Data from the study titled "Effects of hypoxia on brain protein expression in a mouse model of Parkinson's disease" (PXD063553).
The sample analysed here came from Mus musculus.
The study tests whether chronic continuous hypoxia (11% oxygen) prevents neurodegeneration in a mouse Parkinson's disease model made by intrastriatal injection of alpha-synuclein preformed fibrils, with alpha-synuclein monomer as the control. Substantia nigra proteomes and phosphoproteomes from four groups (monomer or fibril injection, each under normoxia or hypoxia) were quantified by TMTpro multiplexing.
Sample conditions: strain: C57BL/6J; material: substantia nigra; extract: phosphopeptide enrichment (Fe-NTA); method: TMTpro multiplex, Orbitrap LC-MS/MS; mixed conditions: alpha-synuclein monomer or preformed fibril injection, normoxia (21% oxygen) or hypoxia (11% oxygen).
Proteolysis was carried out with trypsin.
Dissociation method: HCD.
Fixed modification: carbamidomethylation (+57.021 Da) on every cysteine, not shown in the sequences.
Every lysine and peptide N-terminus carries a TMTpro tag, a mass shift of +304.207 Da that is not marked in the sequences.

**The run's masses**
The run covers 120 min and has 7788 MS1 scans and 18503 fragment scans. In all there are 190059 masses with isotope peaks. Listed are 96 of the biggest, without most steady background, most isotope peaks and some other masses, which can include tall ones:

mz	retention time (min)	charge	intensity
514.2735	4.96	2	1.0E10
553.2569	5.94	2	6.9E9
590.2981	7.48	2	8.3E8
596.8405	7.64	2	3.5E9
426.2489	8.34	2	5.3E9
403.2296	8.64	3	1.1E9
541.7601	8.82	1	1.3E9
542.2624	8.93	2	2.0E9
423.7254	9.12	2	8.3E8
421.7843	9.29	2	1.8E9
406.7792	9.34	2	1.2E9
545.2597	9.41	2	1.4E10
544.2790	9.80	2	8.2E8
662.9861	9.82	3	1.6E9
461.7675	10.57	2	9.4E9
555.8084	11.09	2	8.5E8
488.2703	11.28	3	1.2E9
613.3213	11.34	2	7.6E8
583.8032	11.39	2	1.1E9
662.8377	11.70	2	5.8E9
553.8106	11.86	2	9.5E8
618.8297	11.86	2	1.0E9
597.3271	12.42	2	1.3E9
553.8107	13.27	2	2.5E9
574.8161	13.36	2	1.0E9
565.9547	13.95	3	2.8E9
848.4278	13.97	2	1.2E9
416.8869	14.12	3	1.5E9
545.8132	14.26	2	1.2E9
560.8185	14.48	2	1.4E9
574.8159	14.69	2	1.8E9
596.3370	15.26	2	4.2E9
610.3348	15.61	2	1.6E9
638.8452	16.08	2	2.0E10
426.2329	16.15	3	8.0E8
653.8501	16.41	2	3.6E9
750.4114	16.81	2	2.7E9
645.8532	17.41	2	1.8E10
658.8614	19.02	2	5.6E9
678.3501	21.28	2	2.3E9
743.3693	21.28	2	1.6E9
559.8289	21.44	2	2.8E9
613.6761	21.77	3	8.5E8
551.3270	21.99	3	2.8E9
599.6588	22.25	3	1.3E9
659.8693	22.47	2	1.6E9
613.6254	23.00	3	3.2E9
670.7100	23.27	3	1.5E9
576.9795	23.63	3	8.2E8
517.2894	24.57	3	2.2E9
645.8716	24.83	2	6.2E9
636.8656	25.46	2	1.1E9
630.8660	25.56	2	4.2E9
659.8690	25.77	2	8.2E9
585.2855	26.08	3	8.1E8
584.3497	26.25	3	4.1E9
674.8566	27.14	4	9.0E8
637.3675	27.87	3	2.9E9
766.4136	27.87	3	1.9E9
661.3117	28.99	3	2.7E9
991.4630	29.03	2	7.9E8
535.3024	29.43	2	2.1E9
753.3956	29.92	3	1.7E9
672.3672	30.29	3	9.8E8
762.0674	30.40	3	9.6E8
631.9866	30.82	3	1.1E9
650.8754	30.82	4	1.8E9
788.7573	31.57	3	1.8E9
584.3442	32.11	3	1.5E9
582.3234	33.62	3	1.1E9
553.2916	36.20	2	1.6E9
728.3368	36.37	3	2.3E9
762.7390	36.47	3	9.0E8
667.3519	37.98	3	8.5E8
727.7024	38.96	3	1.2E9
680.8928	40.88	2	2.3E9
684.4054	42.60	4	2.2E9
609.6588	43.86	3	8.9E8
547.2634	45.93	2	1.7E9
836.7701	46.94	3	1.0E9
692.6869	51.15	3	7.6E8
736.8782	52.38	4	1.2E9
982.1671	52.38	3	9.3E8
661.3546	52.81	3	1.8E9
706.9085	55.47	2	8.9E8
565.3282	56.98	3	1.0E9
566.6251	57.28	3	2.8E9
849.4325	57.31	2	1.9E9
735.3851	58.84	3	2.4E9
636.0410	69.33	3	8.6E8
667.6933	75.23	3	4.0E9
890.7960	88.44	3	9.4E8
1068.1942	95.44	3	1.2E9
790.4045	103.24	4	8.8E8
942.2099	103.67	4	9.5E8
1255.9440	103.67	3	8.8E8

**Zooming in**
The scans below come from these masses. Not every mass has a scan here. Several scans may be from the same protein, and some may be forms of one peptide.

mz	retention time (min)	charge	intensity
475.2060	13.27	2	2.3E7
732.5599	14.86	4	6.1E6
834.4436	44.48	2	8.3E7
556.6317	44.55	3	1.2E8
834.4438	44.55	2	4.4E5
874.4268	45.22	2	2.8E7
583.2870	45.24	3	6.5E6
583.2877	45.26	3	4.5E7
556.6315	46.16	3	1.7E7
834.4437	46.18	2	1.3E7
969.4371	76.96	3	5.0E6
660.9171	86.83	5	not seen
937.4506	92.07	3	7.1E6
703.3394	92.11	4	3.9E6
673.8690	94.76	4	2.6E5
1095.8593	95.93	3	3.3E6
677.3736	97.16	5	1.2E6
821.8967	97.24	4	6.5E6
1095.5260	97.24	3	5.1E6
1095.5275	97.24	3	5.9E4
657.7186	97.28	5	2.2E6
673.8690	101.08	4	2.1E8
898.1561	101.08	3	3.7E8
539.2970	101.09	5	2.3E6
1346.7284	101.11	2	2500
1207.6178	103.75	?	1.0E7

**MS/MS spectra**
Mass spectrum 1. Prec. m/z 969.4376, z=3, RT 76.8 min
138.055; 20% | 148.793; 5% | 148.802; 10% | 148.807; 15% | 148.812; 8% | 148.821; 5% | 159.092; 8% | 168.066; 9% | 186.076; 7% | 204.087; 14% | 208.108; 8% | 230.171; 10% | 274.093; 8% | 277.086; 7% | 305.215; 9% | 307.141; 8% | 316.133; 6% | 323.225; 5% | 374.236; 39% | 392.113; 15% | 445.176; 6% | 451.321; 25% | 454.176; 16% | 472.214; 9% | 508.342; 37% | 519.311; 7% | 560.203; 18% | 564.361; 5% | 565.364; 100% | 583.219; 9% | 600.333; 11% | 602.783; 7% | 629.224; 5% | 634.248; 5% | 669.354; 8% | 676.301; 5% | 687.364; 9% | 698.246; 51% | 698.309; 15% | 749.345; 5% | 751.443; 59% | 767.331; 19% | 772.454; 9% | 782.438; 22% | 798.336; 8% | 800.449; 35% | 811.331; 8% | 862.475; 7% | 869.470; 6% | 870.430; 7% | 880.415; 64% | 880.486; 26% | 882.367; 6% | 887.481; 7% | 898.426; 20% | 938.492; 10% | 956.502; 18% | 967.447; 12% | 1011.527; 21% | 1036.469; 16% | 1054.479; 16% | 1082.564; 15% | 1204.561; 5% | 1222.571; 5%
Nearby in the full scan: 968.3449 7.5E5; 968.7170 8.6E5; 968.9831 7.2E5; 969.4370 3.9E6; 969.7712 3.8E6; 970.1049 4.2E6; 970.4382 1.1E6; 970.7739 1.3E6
Annotated peaks:
y1 +K	451.321
y2 +G	508.342
y3 +G	565.364
y4 +W	751.443
y5 +E	880.486
y6 +M	1011.527
y7 +A	1082.564
b1 +S[Phospho]	472.214
b3 +PE	698.309
b5 +SL	898.426
y5-18	862.475
b3-98	600.333
b4-98	687.364
b4-18	767.331
b5-98	800.449
b5-18	880.415
b6-98	887.481
b6-18	967.447
b7-98	1054.479
b9-98	1222.571
a5	870.430
int(M[Oxidation]E)	277.086
int(PAM[Oxidation])	316.133
int(M[Oxidation]ED)	392.113
int(PAM[Oxidation]E)	445.176
int(PAM[Oxidation]ED)	560.203
imm W	159.092
tag ion	305.215
First choice: S[Phospho]PESLSS[Phospho]PAM[Oxidation]EDLAMEWGGK (confidence 95%)
Protein: Microtubule-associated protein 1A (Map1a, Q9QYR6)

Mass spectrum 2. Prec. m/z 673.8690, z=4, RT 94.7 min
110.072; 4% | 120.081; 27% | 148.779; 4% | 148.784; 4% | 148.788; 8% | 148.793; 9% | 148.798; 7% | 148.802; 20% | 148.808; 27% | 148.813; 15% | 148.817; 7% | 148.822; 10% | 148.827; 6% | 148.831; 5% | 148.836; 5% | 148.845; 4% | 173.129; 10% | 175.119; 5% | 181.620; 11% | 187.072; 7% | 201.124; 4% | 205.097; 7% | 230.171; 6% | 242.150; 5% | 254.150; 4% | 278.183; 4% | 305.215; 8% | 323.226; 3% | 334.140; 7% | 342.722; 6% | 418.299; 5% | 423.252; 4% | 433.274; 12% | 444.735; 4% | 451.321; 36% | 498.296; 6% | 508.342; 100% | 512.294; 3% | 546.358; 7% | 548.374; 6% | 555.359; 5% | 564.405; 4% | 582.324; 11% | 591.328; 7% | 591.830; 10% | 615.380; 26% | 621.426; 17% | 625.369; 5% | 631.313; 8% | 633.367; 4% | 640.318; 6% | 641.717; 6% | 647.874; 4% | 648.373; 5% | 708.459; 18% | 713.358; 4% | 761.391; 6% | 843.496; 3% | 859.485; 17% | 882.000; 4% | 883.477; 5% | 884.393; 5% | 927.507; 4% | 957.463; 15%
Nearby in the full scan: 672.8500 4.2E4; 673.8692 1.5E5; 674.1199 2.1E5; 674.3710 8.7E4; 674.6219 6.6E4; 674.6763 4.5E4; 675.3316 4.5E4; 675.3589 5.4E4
Annotated peaks:
y1 +K	451.321
y2 +G	508.342
y3 +L	621.426
y4 +S	708.459
b1 +Q	433.274
b2 +L	546.358
b3 +S[Phospho]	713.358
b3-98	615.380
int(FGE)	334.140
imm F	120.081
tag ion	305.215
First choice: QLS[Phospho]PESLGTLQFGELSLGK (confidence 70%); QLSPES[Phospho]LGTLQFGELSLGK (confidence 10%); QLSPESLGT[Phospho]LQFGELSLGK (confidence 10%)
Protein: Microtubule-associated protein 1A (Map1a, Q9QYR6)

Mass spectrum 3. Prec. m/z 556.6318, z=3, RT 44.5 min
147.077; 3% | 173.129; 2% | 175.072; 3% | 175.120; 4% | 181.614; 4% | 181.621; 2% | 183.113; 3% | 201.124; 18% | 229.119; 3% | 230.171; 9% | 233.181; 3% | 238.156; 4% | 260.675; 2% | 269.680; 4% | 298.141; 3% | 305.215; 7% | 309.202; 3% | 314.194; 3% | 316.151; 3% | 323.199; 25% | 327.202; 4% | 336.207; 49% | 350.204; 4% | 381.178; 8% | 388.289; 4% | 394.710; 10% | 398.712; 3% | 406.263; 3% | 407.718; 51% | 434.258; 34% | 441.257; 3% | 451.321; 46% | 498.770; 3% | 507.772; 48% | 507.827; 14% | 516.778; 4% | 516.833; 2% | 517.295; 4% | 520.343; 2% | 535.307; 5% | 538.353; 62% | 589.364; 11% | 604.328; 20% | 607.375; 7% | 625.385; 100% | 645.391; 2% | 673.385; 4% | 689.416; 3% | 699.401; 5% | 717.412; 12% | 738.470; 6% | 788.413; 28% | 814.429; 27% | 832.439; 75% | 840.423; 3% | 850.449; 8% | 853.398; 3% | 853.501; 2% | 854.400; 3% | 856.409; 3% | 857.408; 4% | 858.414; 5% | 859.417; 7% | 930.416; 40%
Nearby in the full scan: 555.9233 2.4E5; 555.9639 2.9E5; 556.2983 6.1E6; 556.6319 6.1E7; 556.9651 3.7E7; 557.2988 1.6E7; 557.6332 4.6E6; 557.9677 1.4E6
Annotated peaks:
y1 +K	451.321
y2 +S	538.353
y2(2+)	269.680
y3 +S	625.385
y4 +I	738.470
y5 +D	853.501
b1 +E	434.258
b2 +T	535.307
b5 +S[Phospho]LD	930.416
y2-18	520.343
y2-18(2+)	260.675
y3-18	607.375
b2-18	517.295
b3-98	604.328
b4-98	717.412
b5-98	832.439
a1	406.263
int(SS-28)	147.077
int(IS-28)	173.129
int(SS)	175.072
int(IS-18)	183.113
int(IS)	201.124
int(LD)	229.119
int(DIS-18)	298.141
int(DIS)	316.151
tag ion	305.215
First choice: ETS[Phospho]LDISSK (confidence 98%)
Protein: Microtubule-associated protein 1A (Map1a, Q9QYR6)

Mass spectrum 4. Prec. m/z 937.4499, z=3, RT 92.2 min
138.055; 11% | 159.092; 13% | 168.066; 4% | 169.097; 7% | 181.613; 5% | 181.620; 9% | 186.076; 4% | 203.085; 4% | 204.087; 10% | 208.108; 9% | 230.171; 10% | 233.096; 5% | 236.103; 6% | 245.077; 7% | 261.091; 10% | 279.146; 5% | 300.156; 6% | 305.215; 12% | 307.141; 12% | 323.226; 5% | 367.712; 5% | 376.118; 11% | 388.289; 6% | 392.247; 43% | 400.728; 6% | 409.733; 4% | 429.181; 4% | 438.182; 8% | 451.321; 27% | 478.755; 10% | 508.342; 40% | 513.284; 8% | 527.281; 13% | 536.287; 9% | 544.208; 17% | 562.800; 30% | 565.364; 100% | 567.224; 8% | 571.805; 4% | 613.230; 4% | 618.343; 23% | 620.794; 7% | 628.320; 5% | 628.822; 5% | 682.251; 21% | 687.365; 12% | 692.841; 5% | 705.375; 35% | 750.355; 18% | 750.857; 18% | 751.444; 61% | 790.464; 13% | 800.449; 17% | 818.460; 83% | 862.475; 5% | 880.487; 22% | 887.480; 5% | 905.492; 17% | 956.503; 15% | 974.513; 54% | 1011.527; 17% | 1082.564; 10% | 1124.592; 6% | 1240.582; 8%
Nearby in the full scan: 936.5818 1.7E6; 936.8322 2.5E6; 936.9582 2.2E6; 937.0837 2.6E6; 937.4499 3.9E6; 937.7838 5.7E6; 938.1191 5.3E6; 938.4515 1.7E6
Against scan 1, this peptide measures about 95.96 Da lighter. Shared peaks include that scan's y1, y2, y3, y4, y5, y6 and y7.
Annotated peaks:
y1 +K	451.321
y2 +G	508.342
y3 +G	565.364
y4 +W	751.444
y5 +E	880.487
y6 +M	1011.527
y7 +A	1082.564
b1 +S	392.247
b3 +PE	618.343
b4 +S	705.375
b5 +L	818.460
b6 +S	905.492
b9 +S[Phospho]PA	1240.582
y4-17(2+)	367.712
y5-18	862.475
b4-18	687.365
b5-18	800.449
b6-18	887.480
b7-98	974.513
a5	790.464
int(PA)	169.097
int(AM)	203.085
int(ME-28)	233.096
int(ED)	245.077
int(ME)	261.091
int(DLA)	300.156
int(MED)	376.118
int(PAME)	429.181
int(PAMED)	544.208
imm W	159.092
tag ion	305.215
First choice: SPESLSS[Phospho]PAMEDLAMEWGGK (confidence 98%)
Protein: Microtubule-associated protein 1A (Map1a, Q9QYR6)

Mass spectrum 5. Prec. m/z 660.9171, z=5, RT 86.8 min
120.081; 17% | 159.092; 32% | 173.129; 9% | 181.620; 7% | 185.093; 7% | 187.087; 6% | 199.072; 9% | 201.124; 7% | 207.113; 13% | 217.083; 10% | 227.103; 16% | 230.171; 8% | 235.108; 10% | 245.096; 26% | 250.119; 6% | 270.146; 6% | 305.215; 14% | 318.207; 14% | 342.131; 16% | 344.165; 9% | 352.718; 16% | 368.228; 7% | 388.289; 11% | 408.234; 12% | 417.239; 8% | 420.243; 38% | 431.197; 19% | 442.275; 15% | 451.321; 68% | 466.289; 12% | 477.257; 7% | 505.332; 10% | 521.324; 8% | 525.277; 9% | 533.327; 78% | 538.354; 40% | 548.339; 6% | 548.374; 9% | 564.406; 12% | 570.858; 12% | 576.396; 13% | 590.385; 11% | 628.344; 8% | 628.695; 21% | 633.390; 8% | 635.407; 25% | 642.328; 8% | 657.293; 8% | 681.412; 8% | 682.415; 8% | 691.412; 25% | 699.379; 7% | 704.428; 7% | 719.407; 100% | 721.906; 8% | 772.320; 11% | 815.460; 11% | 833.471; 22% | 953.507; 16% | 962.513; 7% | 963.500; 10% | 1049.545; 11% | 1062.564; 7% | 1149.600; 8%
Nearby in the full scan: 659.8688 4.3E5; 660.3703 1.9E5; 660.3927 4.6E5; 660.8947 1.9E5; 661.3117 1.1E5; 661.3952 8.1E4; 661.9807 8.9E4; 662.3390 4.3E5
Annotated peaks:
y1 +K	451.321
y2 +S	538.354
y3 +P	635.407
y3(2+)	318.207
b1 +D	420.243
b2 +L	533.327
b3 +W	719.407
b5 +PM[Oxidation]	963.500
b6 +V	1062.564
b7 +S	1149.600
y2-17	521.324
y4-98	704.428
y4-98(2+)	352.718
y5-98	833.471
y5-98(2+)	417.239
y6-98	962.513
y7-98	1049.545
y7-98(2+)	525.277
y9-98(2+)	642.328
a2	505.332
a3	691.412
int(SL-28)	173.129
int(SP)	185.093
int(DT-18)	199.072
int(SL)	201.124
int(SF-28)	207.113
int(DT)	217.083
int(PE)	227.103
int(SF)	235.108
int(PM[Oxidation])	245.096
int(PED)	342.131
int(PM[Oxidation]V)	344.165
int(PM[Oxidation]VS)	431.197
int(PM[Oxidation]VSPE)	657.293
imm F	120.081
imm W	159.092
tag ion	305.215
First choice: DLWPM[Oxidation]VSPEDTQSLSFSEES[Phospho]PSK (confidence 99%)
Protein: Microtubule-associated protein 1A (Map1a, Q9QYR6)

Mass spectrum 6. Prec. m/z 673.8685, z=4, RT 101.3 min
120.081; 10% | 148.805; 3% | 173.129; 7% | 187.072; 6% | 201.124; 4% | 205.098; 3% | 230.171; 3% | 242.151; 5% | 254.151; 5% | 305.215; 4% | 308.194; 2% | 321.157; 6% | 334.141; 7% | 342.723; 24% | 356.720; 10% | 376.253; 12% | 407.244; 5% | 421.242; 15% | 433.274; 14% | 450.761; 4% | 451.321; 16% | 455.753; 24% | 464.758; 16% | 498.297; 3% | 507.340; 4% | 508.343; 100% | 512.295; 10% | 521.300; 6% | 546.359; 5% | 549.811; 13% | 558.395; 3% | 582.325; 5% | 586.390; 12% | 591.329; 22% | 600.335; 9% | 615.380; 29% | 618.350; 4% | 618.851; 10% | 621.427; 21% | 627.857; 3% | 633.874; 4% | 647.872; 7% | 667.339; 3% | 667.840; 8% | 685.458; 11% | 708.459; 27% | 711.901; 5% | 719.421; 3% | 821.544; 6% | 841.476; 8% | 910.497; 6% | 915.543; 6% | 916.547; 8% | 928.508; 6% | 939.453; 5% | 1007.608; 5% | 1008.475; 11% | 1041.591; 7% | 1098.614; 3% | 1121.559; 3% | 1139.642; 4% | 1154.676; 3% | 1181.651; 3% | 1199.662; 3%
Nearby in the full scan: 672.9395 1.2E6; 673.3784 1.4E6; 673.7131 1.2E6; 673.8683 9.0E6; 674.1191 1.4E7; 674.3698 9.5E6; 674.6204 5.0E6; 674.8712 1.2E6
Annotated peaks:
y1 +K	451.321
y2 +G	508.343
y3 +L	621.427
y4 +S	708.459
y5 +L	821.544
y7 +GE	1007.608
y8 +F	1154.676
b1 +Q	433.274
b2 +L	546.359
b5 +S[Phospho]PE	939.453
b3-98	615.380
b5-98	841.476
b6-98	928.508
b6-18	1008.475
b7-98	1041.591
b7-18	1121.559
b8-98	1098.614
b9-98	1199.662
int(SL-28)	173.129
int(GE)	187.072
int(SL)	201.124
int(FG)	205.098
int(LQ)	242.151
int(FGE)	334.141
imm F	120.081
tag ion	305.215
First choice: QLS[Phospho]PESLGTLQFGELSLGK (confidence 99%)
Protein: Microtubule-associated protein 1A (Map1a, Q9QYR6)

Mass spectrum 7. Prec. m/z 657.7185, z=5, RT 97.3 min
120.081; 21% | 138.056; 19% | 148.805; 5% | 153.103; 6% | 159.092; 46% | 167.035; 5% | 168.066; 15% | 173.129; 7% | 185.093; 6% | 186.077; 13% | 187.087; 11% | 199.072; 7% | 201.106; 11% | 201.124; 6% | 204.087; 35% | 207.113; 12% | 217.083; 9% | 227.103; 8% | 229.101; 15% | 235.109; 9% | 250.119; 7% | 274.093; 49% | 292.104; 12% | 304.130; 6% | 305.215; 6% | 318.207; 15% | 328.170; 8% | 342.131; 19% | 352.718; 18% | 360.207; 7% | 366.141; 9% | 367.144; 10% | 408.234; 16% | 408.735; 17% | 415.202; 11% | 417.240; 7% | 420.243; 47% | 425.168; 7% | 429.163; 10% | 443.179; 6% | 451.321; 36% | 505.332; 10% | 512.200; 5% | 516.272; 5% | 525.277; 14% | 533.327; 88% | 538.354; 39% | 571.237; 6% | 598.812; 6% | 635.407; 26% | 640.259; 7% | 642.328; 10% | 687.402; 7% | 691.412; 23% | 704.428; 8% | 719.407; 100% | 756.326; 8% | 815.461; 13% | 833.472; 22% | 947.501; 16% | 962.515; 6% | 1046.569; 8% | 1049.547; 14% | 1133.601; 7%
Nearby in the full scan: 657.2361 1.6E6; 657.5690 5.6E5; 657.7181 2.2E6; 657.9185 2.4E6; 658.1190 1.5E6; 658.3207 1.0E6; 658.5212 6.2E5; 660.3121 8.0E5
Compared with scan 5, the neutral mass is about 15.99 Da lighter. Recurring here: that scan's b1, b2, b3, y1, y2, y3 and y3(2+). Shifted by that mass: scan 5's b5 to 947.501, b6 to 1046.569, b7 to 1133.601.
Annotated peaks:
y1 +K	451.321
y2 +S	538.354
y3 +P	635.407
y3(2+)	318.207
b1 +D	420.243
b2 +L	533.327
b3 +W	719.407
b5 +PM	947.501
b6 +V	1046.569
b7 +S	1133.601
y4-98	704.428
y4-98(2+)	352.718
y5-98	833.472
y5-98(2+)	417.240
y6-98	962.515
y7-98	1049.547
y7-98(2+)	525.277
y8-98(2+)	598.812
y9-98(2+)	642.328
a2	505.332
a3	691.412
int(SL-28)	173.129
int(SP)	185.093
int(DT-18)	199.072
int(PM-28)	201.106
int(SL)	201.124
int(SF-28)	207.113
int(DT)	217.083
int(PE)	227.103
int(PM)	229.101
int(SF)	235.109
int(PMV)	328.170
int(PED)	342.131
int(PMVS)	415.202
int(SPED)	429.163
int(PEDT)	443.179
int(PEDTQ)	571.237
imm F	120.081
imm W	159.092
tag ion	305.215
First choice: DLWPMVSPEDTQSLSFSEES[Phospho]PSK (confidence 99%)
Protein: Microtubule-associated protein 1A (Map1a, Q9QYR6)

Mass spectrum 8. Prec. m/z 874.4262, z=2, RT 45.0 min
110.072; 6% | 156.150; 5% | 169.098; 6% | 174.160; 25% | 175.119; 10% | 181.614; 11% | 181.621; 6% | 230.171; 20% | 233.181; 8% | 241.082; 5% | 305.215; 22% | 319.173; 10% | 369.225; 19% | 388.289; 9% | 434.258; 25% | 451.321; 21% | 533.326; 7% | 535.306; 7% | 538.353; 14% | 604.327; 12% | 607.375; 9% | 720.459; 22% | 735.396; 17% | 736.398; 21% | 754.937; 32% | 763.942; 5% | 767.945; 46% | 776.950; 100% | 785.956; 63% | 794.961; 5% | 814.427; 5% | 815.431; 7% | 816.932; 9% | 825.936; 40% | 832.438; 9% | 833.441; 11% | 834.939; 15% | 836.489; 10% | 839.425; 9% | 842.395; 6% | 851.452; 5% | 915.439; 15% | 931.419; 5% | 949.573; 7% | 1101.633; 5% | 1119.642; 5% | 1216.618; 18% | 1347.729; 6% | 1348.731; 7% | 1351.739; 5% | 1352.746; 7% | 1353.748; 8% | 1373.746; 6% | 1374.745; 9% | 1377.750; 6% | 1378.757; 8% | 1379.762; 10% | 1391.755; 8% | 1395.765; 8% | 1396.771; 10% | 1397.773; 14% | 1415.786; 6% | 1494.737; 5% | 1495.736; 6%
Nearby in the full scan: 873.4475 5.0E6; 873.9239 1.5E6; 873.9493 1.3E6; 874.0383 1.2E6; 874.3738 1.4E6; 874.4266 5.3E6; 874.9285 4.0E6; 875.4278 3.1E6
Relative to scan 3, the neutral mass is about 79.96 Da heavier. The peaks in common include scan 3's b1, b2, y1 and y2.
Annotated peaks:
y1 +K	451.321
y2 +S	538.353
b1 +E	434.258
b2 +T	535.306
y3-98	607.375
y4-98	720.459
y5-18	915.439
y8-98	1216.618
b3-98	604.327
b5-98	832.438
tag ion	305.215
First choice: ETS[Phospho]LDIS[Phospho]SK (confidence 98%)
Protein: Microtubule-associated protein 1A (Map1a, Q9QYR6)

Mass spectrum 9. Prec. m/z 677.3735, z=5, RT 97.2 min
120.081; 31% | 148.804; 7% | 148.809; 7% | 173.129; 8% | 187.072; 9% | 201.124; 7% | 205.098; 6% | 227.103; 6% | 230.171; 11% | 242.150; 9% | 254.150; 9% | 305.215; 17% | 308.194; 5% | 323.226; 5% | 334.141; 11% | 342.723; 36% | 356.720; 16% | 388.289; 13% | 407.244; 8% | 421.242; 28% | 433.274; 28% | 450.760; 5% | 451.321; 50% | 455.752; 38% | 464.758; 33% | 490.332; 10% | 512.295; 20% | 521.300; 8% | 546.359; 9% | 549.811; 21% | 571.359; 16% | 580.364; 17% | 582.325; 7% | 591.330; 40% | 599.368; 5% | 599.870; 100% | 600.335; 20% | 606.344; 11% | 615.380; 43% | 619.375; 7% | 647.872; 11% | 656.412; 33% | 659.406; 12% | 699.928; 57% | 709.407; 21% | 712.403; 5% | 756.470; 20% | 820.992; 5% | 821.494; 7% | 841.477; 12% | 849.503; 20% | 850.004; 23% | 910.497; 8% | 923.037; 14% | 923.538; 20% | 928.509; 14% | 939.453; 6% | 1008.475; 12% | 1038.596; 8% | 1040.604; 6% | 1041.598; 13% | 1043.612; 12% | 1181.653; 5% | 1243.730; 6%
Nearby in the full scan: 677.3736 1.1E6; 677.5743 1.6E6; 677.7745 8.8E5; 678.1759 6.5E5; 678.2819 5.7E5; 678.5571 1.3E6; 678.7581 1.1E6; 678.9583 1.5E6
Relative to scan 6, the neutral mass is about 690.39 Da heavier. Recurring here: that scan's b1, b2, b5 and y1.
Annotated peaks:
y1 +K	451.321
y2 +E	580.364
y3 +E	709.407
y4(2+) +K	571.359
y5(2+) +G	599.870
y6(2+) +L	656.412
y7(2+) +S	699.928
y8(2+) +L	756.470
y9(2+) +E	820.992
y10(2+) +G	849.503
y11(2+) +F	923.037
y13(2+) +LQ	1043.612
b1 +Q	433.274
b2 +L	546.359
b5 +S[Phospho]PE	939.453
b3-98	615.380
b5-98	841.477
b6-98	928.509
b6-18	1008.475
b7-98	1041.598
int(SL-28)	173.129
int(GE)	187.072
int(SL)	201.124
int(FG)	205.098
int(PE)	227.103
int(LQ)	242.150
int(FGE)	334.141
int(GK)	490.332
int(GKE)	619.375
imm F	120.081
tag ion	305.215
y9(2+)+i	821.494
y10(2+)+i	850.004
y11(2+)+i	923.538
First choice: QLS[Phospho]PESLGTLQFGELSLGKEEK (confidence 99%)
Protein: Microtubule-associated protein 1A (Map1a, Q9QYR6)

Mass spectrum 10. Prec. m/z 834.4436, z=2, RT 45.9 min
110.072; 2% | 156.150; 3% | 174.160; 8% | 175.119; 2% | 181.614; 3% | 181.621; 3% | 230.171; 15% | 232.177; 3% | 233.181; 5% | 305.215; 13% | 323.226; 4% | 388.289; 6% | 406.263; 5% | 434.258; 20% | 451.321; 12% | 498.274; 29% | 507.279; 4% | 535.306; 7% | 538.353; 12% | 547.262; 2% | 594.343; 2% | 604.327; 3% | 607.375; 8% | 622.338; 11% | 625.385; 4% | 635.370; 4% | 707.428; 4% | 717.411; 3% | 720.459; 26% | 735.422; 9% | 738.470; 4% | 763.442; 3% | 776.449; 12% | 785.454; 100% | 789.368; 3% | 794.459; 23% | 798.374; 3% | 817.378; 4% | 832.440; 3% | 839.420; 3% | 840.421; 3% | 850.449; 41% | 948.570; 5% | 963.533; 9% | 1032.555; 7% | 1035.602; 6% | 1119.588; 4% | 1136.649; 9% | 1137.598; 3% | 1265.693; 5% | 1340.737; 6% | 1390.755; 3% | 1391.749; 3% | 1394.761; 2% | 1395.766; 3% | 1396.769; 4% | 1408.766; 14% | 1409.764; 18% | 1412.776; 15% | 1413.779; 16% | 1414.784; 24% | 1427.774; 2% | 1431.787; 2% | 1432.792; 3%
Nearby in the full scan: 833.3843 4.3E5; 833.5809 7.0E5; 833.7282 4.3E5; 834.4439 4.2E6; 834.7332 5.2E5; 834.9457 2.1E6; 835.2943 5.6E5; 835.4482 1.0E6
The same neutral mass as scan 3, at another charge. A modification may sit on another residue here, which would move the fragments between the two sites. Recurring here: that scan's b1, b2, y1 and y2.
Annotated peaks:
y1 +K	451.321
y2 +S	538.353
b1 +E	434.258
b2 +T	535.306
b3 +S	622.338
b4 +L	735.422
b5 +D	850.449
b6 +I	963.533
y3-98	607.375
y4-98	720.459
y6-98	948.570
y7-98	1035.602
y8-98	1136.649
b3-18	604.327
b4-18	717.411
b5-18	832.440
b7-98	1032.555
b8-98	1119.588
a1	406.263
a3	594.343
a4	707.428
precursor-98(2+)	785.454
tag ion	305.215
First choice: ETSLDIS[Phospho]SK (confidence 98%)
Protein: Microtubule-associated protein 1A (Map1a, Q9QYR6)

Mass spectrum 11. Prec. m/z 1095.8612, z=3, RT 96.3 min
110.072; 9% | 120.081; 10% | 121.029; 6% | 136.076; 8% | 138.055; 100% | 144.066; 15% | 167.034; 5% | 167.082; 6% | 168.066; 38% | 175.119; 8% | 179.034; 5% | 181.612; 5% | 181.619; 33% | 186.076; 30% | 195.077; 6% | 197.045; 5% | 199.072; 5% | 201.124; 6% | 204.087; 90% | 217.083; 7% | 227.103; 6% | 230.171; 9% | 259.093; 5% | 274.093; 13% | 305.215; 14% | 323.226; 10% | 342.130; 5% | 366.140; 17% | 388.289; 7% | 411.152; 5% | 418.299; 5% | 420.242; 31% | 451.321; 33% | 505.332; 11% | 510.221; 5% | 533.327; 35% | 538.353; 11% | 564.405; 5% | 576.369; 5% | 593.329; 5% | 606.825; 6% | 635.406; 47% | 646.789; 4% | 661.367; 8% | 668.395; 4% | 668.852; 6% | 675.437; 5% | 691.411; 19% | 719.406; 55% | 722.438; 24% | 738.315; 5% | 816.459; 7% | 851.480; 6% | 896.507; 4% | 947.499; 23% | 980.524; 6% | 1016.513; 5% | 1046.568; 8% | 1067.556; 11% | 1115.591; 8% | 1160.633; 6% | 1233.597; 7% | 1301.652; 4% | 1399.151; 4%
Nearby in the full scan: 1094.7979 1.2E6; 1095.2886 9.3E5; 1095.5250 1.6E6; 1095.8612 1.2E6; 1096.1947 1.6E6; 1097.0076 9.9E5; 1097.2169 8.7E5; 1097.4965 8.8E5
Annotated peaks:
y1 +K	451.321
y2 +S	538.353
y3 +P	635.406
y4 +S	722.438
y5 +E	851.480
y6 +E	980.524
y7 +S	1067.556
y9 +SF	1301.652
b1 +D	420.242
b2 +L	533.327
b3 +W	719.406
b4 +P	816.459
b5 +M	947.499
b6 +V	1046.568
b7-98	1115.591
a2	505.332
a3	691.411
int(PED)	342.130
imm F	120.081
tag ion	305.215
First choice: DLWPMVS[Phospho]PEDTQSLSFSEESPSK picked at isotope +1 (confidence 98%)
Protein: Microtubule-associated protein 1A (Map1a, Q9QYR6)

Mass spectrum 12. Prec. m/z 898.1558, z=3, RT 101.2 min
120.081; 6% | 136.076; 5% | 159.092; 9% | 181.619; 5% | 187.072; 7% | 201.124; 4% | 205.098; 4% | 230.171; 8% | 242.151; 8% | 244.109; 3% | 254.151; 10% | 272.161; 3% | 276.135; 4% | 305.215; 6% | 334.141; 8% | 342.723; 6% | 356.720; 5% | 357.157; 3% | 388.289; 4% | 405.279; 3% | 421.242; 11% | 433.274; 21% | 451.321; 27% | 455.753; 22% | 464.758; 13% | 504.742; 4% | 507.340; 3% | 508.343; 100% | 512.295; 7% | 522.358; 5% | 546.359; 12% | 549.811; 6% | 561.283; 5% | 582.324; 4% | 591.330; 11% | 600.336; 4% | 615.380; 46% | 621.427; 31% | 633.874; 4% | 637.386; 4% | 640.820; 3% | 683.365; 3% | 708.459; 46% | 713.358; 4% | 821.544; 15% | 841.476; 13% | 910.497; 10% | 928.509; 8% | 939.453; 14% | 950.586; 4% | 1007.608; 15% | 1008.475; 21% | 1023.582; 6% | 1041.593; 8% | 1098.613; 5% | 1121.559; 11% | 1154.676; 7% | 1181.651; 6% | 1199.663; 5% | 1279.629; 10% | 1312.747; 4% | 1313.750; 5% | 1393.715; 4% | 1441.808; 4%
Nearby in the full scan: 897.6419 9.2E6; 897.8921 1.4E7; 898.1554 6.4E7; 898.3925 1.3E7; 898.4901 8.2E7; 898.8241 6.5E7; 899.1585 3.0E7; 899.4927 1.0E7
Same neutral mass as scan 6, in a different charge state and at about the same time. Recurring here: that scan's b5, y1, y2, y3, y4, y5, y7 and y8.
Annotated peaks:
y1 +K	451.321
y2 +G	508.343
y3 +L	621.427
y4 +S	708.459
y5 +L	821.544
y6 +E	950.586
y7 +G	1007.608
y8 +F	1154.676
b1 +Q	433.274
b2 +L	546.359
b3 +S[Phospho]	713.358
b5 +PE	939.453
b3-98	615.380
b5-98	841.476
b6-98	928.509
b6-18	1008.475
b7-98	1041.593
b7-18	1121.559
b8-98	1098.613
b9-98	1199.663
b9-18	1279.629
b10-98	1312.747
a1	405.279
int(GE)	187.072
int(SL)	201.124
int(FG)	205.098
int(LQ)	242.151
int(LGT-18)	254.151
int(LGT)	272.161
int(QF)	276.135
int(FGE)	334.141
imm F	120.081
tag ion	305.215
b10-98+i	1313.750
First choice: QLS[Phospho]PESLGTLQFGELSLGK (confidence 99%)
Protein: Microtubule-associated protein 1A (Map1a, Q9QYR6)

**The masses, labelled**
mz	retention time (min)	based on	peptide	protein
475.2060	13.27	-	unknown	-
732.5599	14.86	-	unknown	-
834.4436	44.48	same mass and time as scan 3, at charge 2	ETS[Phospho]LDISSK	Map1a
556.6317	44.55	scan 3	ETS[Phospho]LDISSK	Map1a
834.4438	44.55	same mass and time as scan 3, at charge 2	ETS[Phospho]LDISSK	Map1a
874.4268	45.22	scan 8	ETS[Phospho]LDIS[Phospho]SK	Map1a
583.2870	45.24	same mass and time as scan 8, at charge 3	ETS[Phospho]LDIS[Phospho]SK	Map1a
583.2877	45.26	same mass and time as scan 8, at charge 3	ETS[Phospho]LDIS[Phospho]SK	Map1a
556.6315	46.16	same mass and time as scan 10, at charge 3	ETSLDIS[Phospho]SK	Map1a
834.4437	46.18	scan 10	ETSLDIS[Phospho]SK	Map1a
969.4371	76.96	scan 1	S[Phospho]PESLSS[Phospho]PAM[Oxidation]EDLAMEWGGK	Map1a
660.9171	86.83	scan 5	DLWPM[Oxidation]VSPEDTQSLSFSEES[Phospho]PSK	Map1a
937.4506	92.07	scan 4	SPESLSS[Phospho]PAMEDLAMEWGGK	Map1a
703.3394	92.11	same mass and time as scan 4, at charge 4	SPESLSS[Phospho]PAMEDLAMEWGGK	Map1a
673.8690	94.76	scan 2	QLS[Phospho]PESLGTLQFGELSLGK (site uncertain)	Map1a
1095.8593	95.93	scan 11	DLWPMVS[Phospho]PEDTQSLSFSEESPSK picked at isotope +1	Map1a
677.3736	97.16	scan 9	QLS[Phospho]PESLGTLQFGELSLGKEEK	Map1a
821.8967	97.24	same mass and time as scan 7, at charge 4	DLWPMVSPEDTQSLSFSEES[Phospho]PSK	Map1a
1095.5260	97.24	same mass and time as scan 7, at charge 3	DLWPMVSPEDTQSLSFSEES[Phospho]PSK	Map1a
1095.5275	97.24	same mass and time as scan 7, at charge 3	DLWPMVSPEDTQSLSFSEES[Phospho]PSK	Map1a
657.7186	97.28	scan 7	DLWPMVSPEDTQSLSFSEES[Phospho]PSK	Map1a
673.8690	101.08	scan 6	QLS[Phospho]PESLGTLQFGELSLGK	Map1a
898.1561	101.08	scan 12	QLS[Phospho]PESLGTLQFGELSLGK	Map1a
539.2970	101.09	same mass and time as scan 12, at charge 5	QLS[Phospho]PESLGTLQFGELSLGK	Map1a
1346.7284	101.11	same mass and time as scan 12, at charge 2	QLS[Phospho]PESLGTLQFGELSLGK	Map1a
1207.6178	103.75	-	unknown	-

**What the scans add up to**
- Scans 1, 2, 3, 4, 5, 6, 7, 8, 9, 10, 11 and 12: 5 peptides of Microtubule-associated protein 1A (Map1a, Q9QYR6). These scans cover residues 1171-1224 and 1310-1329 of its 2776 residues.